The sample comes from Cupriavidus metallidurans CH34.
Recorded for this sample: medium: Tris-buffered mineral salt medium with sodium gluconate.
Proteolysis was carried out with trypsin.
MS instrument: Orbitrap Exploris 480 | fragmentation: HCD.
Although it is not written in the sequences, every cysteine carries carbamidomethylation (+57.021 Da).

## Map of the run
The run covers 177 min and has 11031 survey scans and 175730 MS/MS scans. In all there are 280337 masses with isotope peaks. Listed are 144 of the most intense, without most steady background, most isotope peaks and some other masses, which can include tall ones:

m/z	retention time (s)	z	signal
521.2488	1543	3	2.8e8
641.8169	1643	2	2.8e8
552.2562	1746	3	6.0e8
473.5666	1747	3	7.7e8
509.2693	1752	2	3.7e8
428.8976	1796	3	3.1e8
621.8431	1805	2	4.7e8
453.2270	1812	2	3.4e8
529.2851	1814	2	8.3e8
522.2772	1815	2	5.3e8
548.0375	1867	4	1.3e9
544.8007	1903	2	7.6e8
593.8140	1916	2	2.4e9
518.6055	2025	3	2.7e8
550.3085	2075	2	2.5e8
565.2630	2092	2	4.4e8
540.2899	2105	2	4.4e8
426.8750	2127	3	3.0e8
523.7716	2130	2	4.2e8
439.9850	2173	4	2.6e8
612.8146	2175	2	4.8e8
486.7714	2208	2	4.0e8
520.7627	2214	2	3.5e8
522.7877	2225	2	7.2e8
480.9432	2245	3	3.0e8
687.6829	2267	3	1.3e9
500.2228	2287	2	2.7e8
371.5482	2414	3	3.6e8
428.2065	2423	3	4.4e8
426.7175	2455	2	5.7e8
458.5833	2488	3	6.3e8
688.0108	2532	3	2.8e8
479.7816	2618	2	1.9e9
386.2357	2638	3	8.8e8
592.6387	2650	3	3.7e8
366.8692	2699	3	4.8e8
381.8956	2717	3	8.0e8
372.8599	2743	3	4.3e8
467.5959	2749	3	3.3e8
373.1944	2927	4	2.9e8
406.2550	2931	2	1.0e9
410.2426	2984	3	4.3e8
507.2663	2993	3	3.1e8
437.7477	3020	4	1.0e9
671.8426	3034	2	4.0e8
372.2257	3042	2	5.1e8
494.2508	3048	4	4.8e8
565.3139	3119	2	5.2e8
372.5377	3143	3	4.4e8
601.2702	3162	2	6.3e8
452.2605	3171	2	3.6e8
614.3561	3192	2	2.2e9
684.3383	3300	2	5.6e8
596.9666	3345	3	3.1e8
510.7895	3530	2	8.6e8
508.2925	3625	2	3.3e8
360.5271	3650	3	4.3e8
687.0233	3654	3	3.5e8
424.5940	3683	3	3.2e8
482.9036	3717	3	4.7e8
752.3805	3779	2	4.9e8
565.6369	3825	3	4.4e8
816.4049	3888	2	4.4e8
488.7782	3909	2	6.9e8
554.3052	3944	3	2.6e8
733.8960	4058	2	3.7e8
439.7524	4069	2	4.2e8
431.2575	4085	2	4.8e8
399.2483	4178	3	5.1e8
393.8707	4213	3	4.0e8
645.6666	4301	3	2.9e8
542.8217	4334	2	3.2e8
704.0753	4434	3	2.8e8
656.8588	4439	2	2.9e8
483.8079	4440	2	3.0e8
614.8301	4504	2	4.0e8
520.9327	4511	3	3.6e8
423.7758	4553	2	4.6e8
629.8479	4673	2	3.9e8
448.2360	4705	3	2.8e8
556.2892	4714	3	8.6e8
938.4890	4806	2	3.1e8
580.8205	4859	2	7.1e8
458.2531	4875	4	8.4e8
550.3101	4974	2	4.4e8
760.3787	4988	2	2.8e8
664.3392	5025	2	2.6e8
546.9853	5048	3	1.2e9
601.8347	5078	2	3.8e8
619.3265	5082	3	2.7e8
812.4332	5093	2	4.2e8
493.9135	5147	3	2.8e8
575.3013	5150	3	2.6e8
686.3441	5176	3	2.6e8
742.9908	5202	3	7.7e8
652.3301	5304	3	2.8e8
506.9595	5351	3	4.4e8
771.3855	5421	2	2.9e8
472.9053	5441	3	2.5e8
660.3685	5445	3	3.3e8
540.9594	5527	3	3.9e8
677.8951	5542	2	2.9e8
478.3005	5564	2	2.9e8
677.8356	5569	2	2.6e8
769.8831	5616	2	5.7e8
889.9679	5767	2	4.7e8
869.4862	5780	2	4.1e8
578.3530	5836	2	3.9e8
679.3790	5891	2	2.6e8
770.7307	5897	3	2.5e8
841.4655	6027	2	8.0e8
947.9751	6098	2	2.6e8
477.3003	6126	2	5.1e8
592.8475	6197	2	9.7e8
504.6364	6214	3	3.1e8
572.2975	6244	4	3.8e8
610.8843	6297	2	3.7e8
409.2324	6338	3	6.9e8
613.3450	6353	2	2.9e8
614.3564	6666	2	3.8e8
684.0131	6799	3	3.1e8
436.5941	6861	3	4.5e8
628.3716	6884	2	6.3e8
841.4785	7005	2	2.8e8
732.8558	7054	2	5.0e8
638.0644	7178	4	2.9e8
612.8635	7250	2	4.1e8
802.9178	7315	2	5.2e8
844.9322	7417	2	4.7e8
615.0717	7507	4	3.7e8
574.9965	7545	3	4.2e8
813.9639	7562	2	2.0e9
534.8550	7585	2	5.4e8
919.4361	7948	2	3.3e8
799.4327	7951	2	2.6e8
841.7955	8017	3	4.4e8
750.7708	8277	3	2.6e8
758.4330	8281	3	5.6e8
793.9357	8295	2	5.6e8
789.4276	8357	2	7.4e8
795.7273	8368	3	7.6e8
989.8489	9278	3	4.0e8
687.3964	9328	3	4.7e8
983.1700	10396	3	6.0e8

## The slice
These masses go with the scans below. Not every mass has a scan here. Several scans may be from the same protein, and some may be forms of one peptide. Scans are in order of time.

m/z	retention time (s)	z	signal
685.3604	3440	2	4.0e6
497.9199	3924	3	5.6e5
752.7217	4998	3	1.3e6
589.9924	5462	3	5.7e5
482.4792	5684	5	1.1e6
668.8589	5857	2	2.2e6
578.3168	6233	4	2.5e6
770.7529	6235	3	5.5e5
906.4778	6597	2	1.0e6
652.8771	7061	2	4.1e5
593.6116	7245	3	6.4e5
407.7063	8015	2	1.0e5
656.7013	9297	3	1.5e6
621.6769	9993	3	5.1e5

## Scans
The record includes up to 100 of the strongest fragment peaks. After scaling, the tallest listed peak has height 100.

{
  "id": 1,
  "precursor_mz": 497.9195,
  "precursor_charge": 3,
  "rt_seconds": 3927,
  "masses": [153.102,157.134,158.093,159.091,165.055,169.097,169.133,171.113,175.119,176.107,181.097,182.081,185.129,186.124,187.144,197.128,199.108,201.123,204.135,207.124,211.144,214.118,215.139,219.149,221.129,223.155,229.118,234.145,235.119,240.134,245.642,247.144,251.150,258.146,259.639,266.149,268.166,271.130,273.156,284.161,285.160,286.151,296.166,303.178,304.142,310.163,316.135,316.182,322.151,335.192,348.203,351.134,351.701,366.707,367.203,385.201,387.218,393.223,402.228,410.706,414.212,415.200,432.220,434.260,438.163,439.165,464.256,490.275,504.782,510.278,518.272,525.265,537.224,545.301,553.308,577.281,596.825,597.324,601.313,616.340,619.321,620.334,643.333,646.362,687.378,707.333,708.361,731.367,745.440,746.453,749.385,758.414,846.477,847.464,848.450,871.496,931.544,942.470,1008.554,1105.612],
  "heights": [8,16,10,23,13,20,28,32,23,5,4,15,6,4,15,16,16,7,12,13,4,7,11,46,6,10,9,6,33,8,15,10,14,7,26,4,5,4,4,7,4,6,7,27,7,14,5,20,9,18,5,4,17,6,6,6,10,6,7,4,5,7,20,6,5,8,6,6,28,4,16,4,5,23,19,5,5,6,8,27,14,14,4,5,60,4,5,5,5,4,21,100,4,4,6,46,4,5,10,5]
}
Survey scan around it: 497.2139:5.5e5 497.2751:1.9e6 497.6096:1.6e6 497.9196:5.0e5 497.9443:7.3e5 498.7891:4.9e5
Interpretation: APAVFADLCM[+15.9949]KPR 90%
Protein: PilT, Type IV pilus twitching motility protein (pilT, Q1LJ67)
Interpreted peaks: y1 at 175.119 | b2 at 169.097 | y1-NH3 at 158.093 | b3 at 240.134 | y9(2+) at 577.281 | y5-CH4SO at 643.333 | y5 at 707.333
Probable co-eluting peptide: TPVSPHLAAALEGAR (3+, m/z 497.28): b2 at 199.108 | y3 at 303.178 | y4 at 432.220 | y5 at 545.301 | y6 at 616.340 | b6 at 619.321 | y7 at 687.378 | y8 at 758.414 | y9 at 871.496 | y10 at 1008.554 | y11 at 1105.612

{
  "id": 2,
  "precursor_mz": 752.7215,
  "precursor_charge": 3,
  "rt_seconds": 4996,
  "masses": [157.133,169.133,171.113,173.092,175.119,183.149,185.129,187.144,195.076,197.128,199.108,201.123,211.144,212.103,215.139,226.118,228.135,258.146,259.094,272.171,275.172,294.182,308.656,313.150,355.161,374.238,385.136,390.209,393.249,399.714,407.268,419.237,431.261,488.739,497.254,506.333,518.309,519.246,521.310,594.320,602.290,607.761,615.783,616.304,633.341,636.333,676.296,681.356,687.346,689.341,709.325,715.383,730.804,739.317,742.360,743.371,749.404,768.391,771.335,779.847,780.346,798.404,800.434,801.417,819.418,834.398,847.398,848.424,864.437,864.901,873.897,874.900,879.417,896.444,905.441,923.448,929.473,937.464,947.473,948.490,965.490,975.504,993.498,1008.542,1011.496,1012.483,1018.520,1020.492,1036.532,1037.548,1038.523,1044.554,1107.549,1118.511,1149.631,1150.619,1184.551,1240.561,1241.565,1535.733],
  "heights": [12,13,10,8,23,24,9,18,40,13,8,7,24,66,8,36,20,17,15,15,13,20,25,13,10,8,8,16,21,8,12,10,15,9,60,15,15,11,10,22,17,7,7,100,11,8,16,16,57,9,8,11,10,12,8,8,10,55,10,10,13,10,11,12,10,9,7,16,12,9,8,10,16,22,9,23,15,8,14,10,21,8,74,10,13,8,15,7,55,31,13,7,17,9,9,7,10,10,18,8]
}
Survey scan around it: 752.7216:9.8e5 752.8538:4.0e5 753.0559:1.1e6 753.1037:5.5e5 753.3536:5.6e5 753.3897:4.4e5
Interpretation: LPPVVQDDTALNPQSSYGVQK 99%
Protein: Nucleoside-diphosphate-sugar epimerase (Rmet_1840, Q1LMA7)
Interpreted peaks: y9 at 993.498 | y9(2+) at 497.254 | b10 at 1036.532 | y7 at 768.391 | a2 at 183.149 | b2 at 211.144 | y8 at 896.444 | y5 at 594.320 | PPVV internal at 393.249 | b9 at 965.490 | PPV internal at 294.182 | y2-NH3 at 258.146 | y10 at 1107.549 | y6 at 681.356 | y8-NH3 at 879.417 | b10-H2O at 1018.520 | y4 at 431.261 | b5 at 506.333 | b9-H2O at 947.473 | y2 at 275.172 | PQS internal at 313.150 | b4 at 407.268 | b8 at 864.437 | PPVVQ internal at 521.310 | a10 at 1008.542 | y9-NH3(2+) at 488.739 | b11 at 1149.631 | y9-H2O at 975.504 | PPVVQD internal at 636.333 | y3 at 374.238

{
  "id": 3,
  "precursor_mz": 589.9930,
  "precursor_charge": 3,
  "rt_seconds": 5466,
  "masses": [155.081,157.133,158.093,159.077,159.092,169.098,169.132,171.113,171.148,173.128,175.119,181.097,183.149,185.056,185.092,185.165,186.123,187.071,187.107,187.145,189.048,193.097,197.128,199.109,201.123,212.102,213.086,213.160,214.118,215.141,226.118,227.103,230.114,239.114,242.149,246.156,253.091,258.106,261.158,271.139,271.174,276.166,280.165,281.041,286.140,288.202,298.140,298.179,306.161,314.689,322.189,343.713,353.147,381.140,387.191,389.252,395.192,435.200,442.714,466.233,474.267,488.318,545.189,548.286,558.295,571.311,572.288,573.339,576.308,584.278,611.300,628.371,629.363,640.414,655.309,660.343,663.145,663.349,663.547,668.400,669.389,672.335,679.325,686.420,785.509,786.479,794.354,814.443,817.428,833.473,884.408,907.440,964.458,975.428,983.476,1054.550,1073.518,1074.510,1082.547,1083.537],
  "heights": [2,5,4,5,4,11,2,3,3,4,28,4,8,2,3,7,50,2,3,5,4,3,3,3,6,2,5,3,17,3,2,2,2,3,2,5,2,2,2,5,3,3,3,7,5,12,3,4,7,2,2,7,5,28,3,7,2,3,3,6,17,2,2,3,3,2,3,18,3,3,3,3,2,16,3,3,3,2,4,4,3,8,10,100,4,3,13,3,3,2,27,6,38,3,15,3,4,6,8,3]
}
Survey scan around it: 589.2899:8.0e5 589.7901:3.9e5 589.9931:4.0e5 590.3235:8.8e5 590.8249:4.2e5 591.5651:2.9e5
Interpretation: SALREDPDVVLVGELR 99%
Protein: PilT, Type IV pilus twitching motility protein (pilT, Q1LJ67)
Interpreted peaks: y6 at 686.420 | y1 at 175.119 | b8 at 884.408 | y5 at 573.339 | y4 at 474.267 | b9 at 983.476 | y2 at 288.202 | b6 at 672.335 | b10 at 1082.547 | y6(2+) at 343.713 | VGE internal at 286.140 | b2 at 159.077 | y1-NH3 at 158.093 | y6-H2O at 668.400 | y2-NH3 at 271.174 | b8(2+) at 442.714 | b6-NH3 at 655.309 | y6-NH3 at 669.389 | a10 at 1054.550
Probable co-eluting peptide: NVGLDMIEMR (2+, m/z 589.29): b2 at 214.118 | b3 at 271.139 | y2 at 306.161 | y3 at 435.200 | y4 at 548.286 | y5 at 679.325 | y6 at 794.354 | y7 at 907.440 | y8 at 964.458

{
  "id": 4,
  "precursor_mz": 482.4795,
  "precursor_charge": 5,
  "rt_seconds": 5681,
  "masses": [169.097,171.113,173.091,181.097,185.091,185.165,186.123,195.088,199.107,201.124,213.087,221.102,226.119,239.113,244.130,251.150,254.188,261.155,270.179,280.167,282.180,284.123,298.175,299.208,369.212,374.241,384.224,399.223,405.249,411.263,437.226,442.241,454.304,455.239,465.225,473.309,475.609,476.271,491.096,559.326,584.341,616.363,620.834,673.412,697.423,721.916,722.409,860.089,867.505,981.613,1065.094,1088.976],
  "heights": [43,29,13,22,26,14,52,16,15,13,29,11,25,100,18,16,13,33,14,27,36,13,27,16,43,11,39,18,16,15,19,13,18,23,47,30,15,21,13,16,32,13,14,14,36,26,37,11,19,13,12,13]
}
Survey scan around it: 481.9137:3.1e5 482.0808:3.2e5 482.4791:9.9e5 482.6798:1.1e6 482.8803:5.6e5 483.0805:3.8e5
Interpretation: none found

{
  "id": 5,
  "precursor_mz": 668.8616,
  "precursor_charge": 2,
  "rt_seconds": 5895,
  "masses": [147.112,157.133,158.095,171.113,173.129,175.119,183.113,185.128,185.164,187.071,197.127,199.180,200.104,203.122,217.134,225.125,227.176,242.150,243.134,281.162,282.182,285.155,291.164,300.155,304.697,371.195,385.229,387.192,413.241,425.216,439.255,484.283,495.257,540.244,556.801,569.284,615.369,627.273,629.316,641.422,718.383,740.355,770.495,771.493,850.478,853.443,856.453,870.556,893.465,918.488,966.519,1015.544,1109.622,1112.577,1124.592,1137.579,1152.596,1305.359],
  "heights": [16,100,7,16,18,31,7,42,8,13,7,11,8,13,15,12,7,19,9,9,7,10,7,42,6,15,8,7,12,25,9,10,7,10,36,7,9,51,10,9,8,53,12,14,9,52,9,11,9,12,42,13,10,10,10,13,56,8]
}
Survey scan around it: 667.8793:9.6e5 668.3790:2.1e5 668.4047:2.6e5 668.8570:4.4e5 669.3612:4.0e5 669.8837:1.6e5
Interpretation: AIGELLLSDYSR 99%
Protein: Nucleoside-diphosphate-sugar epimerase (Rmet_1840, Q1LMA7)
Interpreted peaks: a2 at 157.133 | y10 at 1152.596 | y6 at 740.355 | y7 at 853.443 | y5 at 627.273 | b2 at 185.128 | IGE internal at 300.155 | y8 at 966.519 | y1 at 175.119 | y3 at 425.216 | b3 at 242.150 | IG internal at 171.113 | b4 at 371.195 | GE internal at 187.071 | IGEL internal at 413.241 | EL-H2O internal at 225.125 | LL-CO internal at 199.180 | y4 at 540.244 | b5 at 484.283 | EL internal at 243.134 | y1-NH3 at 158.095 | LL internal at 227.176

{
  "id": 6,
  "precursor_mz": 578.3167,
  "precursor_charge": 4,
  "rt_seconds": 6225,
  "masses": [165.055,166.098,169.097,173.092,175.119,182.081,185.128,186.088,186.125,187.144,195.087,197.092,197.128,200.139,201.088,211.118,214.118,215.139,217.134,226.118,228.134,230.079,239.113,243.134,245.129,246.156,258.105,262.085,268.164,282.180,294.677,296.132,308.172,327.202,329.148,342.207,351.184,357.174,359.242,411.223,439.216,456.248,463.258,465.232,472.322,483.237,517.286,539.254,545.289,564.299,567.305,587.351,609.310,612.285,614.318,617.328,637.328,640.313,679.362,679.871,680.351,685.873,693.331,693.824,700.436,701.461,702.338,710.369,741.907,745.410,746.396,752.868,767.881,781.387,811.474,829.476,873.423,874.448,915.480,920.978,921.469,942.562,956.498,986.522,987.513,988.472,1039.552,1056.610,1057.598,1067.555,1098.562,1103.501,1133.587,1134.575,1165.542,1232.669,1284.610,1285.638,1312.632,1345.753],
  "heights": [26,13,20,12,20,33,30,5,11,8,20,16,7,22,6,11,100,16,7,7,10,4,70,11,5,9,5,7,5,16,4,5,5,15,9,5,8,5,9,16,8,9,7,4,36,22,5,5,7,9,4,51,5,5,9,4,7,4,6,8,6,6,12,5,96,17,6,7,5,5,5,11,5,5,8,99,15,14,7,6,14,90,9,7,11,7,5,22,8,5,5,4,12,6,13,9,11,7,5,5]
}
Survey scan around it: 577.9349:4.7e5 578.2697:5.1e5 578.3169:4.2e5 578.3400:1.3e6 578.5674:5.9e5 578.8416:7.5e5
Interpretation: LALTAAETGHLVFATLHTSSAAK 90%
Protein: PilT, Type IV pilus twitching motility protein (pilT, Q1LJ67)
Interpreted peaks: b2 at 185.128 | y2-H2O at 200.139 | y11 at 1133.587 | y12 at 1232.669 | y6 at 564.299 | y18(3+) at 614.318 | y19(2+) at 956.498 | y7(2+) at 351.184 | y10 at 986.522 | y5 at 463.258 | y9 at 915.480 | y18(2+) at 920.978 | y13 at 1345.753 | y14(2+) at 741.907 | y11(2+) at 567.305
Probable co-eluting peptide: VNLEIDLIAR (2+, m/z 578.34): y1 at 175.119 | b2 at 214.118 | y2 at 246.156 | b3 at 327.202 | y3 at 359.242 | b4 at 456.248 | y4 at 472.322 | y5 at 587.351 | y6 at 700.436 | y7 at 829.476 | y8 at 942.562 | y9 at 1056.610

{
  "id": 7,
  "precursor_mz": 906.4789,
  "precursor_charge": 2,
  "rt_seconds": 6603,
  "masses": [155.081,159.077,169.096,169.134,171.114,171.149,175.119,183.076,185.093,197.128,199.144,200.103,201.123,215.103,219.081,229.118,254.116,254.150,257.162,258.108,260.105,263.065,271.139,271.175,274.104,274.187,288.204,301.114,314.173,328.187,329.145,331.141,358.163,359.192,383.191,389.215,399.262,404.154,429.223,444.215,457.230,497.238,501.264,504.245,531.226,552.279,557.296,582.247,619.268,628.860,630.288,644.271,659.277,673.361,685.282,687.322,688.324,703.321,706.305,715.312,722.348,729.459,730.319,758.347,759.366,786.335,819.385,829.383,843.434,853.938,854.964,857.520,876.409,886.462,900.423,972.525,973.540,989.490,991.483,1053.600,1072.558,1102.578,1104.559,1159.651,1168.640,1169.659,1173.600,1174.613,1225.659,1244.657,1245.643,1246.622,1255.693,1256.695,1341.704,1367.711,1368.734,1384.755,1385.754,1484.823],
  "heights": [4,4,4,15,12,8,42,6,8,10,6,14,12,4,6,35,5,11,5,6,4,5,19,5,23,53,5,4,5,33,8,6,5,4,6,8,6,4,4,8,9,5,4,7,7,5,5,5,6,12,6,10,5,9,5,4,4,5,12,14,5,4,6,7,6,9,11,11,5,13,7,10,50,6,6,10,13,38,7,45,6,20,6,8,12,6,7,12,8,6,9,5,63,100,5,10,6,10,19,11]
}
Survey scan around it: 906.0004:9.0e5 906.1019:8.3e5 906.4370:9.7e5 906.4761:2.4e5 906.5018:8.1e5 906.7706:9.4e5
Interpretation: AVTGDLSDPAVLAQAIDR 50%
Protein: Nucleoside-diphosphate-sugar epimerase (Rmet_1840, Q1LMA7), if the peptide is right
Interpreted peaks: y10 at 1053.600 | y1 at 175.119 | b2 at 171.114 | y11 at 1168.640 | b3-H2O at 254.150 | y6 at 673.361 | b5 at 444.215 | y13 at 1368.734 | b8 at 759.366 | b6 at 557.296

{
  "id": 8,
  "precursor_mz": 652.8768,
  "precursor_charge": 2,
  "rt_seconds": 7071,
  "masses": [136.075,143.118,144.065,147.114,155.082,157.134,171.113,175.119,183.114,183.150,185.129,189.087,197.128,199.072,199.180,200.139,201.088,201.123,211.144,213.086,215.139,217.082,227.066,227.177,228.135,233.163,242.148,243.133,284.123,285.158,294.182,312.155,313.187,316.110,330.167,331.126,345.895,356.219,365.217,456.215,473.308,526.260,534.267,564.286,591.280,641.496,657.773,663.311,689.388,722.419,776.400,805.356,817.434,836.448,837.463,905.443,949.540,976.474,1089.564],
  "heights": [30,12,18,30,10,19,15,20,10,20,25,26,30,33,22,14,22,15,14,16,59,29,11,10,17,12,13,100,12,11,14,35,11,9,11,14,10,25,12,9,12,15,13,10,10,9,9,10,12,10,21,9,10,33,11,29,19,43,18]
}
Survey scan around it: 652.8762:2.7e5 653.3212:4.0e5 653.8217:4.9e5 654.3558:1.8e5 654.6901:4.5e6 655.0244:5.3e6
Interpretation: IELLFSENLVK 99%
Protein: Copper resistance C protein (copC2, Q1LBE8)
Interpreted peaks: b2 at 243.133 | a2 at 215.139 | y7 at 836.448 | y1 at 147.114 | b3 at 356.219 | y8 at 949.540 | SEN internal at 331.126 | y6 at 689.388 | y4 at 473.308

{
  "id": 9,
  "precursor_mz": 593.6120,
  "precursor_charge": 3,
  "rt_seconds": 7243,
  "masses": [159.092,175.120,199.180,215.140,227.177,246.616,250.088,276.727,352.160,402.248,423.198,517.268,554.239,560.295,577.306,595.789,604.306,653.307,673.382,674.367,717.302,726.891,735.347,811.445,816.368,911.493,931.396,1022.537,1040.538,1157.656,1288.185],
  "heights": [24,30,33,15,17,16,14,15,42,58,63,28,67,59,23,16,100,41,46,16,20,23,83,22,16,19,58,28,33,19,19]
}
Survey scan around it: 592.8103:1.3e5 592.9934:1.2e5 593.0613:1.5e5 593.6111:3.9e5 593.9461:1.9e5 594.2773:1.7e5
Interpretation: DVHAMVYDIMSDVQR 99%
Protein: PilT, Type IV pilus twitching motility protein (pilT, Q1LJ67)
Interpreted peaks: y5 at 604.306 | y6 at 735.347 | b5 at 554.239 | b4 at 423.198 | y3 at 402.248 | b8 at 931.396 | b3 at 352.160 | b6 at 653.307 | y1 at 175.120 | y4 at 517.268 | b7 at 816.368

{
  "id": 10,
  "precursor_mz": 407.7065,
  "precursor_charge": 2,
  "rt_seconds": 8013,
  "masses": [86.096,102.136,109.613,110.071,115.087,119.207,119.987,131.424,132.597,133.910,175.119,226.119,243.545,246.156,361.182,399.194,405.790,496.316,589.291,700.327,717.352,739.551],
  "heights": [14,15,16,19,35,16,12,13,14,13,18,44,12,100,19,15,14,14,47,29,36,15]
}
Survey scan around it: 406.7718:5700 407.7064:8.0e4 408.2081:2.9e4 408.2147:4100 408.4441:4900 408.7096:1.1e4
Interpretation: PQIDDAR 99%
Protein: Nucleoside-diphosphate-sugar epimerase (Rmet_1840, Q1LMA7)
Interpreted peaks: y2 at 246.156 | y5 at 589.291 | b2 at 226.119 | y6 at 717.352 | y6-NH3 at 700.327 | y3 at 361.182 | y1 at 175.119 | parent-NH3(2+) at 399.194 | L/I immonium at 86.096

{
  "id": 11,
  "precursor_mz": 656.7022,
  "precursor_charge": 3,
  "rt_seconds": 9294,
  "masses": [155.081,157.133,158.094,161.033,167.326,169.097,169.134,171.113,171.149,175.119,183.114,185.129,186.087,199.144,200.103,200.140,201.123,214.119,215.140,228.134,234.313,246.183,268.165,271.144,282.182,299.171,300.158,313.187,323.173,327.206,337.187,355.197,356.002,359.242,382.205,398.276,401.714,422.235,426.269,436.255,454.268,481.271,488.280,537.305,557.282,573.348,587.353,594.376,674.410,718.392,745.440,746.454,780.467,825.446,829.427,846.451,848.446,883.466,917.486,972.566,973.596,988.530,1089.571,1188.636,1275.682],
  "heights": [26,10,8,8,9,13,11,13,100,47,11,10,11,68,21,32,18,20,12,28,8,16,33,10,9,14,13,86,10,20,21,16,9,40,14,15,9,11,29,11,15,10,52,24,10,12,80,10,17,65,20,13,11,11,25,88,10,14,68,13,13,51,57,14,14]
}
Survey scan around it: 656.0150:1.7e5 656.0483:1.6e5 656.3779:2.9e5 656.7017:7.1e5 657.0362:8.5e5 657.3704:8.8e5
Interpretation: VVNLPGLSVTAAQMVEALR 99%
Protein: Nucleoside-diphosphate-sugar epimerase (Rmet_1840, Q1LMA7)
Interpreted peaks: a2 at 171.149 | y7 at 846.451 | b3 at 313.187 | y5 at 587.353 | b2 at 199.144 | y8 at 917.486 | y6 at 718.392 | y10 at 1089.571 | y4 at 488.280 | y9 at 988.530 | y1 at 175.119 | y3 at 359.242 | LPG internal at 268.165 | NL-CO internal at 200.140 | b4 at 426.269 | NL internal at 228.134 | PG internal at 155.081 | y7-NH3 at 829.427 | AQ internal at 200.103 | VN internal at 214.119 | LS internal at 201.123 | PGLS internal at 355.197 | PGLSV internal at 454.268 | a4 at 398.276 | y12 at 1275.682 | y11 at 1188.636 | GL internal at 171.113 | b8 at 780.467 | LS-H2O internal at 183.114 | AL internal at 185.129 | AL-CO internal at 157.133 | y1-NH3 at 158.094

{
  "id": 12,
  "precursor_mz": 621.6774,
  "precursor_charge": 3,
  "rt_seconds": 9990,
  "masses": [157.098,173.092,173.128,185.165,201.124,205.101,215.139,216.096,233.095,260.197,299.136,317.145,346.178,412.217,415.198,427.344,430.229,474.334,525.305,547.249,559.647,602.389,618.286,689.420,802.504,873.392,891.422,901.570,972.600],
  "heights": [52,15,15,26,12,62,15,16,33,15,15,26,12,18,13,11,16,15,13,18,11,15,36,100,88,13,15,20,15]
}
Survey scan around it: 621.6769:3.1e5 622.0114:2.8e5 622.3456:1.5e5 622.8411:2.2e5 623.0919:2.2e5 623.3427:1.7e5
Interpretation: TMLSESLEAVISQTLLK 99%
Protein: PilT, Type IV pilus twitching motility protein (pilT, Q1LJ67)
Interpreted peaks: y6 at 689.420 | y7 at 802.504 | a2 at 205.101 | b2 at 233.095 | SQT internal at 317.145 | y8 at 901.570 | ISQT internal at 430.229 | SQ internal at 216.096 | LS-CO internal at 173.128 | SQT-H2O internal at 299.136 | y4 at 474.334 | y9 at 972.600 | y2 at 260.197 | y5 at 602.389 | TL internal at 215.139 | b8 at 891.422 | b4-H2O at 415.198 | b8-H2O at 873.392 | b3 at 346.178 | LS internal at 201.124

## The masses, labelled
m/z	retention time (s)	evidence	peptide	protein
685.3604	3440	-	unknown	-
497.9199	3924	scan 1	APAVFADLCM[+15.9949]KPR	pilT
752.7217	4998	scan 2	LPPVVQDDTALNPQSSYGVQK	Nucleoside-diphosphate-sugar epimerase (Q1LMA7)
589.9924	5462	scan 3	SALREDPDVVLVGELR	pilT
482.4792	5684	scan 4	unknown	-
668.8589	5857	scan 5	AIGELLLSDYSR	Nucleoside-diphosphate-sugar epimerase (Q1LMA7)
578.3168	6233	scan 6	LALTAAETGHLVFATLHTSSAAK	pilT
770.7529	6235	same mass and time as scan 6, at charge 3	LALTAAETGHLVFATLHTSSAAK	pilT
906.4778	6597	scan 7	AVTGDLSDPAVLAQAIDR (only a guess)	Nucleoside-diphosphate-sugar epimerase (Q1LMA7), if the peptide is right
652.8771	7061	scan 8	IELLFSENLVK	copC2
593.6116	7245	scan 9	DVHAMVYDIMSDVQR	pilT
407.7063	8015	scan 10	PQIDDAR	Nucleoside-diphosphate-sugar epimerase (Q1LMA7)
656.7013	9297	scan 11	VVNLPGLSVTAAQMVEALR	Nucleoside-diphosphate-sugar epimerase (Q1LMA7)
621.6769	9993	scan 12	TMLSESLEAVISQTLLK	pilT

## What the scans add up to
- Scans 1, 3, 6, 9 and 12: 5 peptides of PilT, Type IV pilus twitching motility protein (pilT, Q1LJ67). These scans cover residues 46-60, 111-123, 191-206, 213-235 and 254-270 of its 347 residues.
- Scans 2, 5, 10 and 11: 4 peptides of Nucleoside-diphosphate-sugar epimerase (Rmet_1840, Q1LMA7). These scans cover residues 46-52, 132-164 and 244-262 of its 323 residues. Scan 7 may belong here too.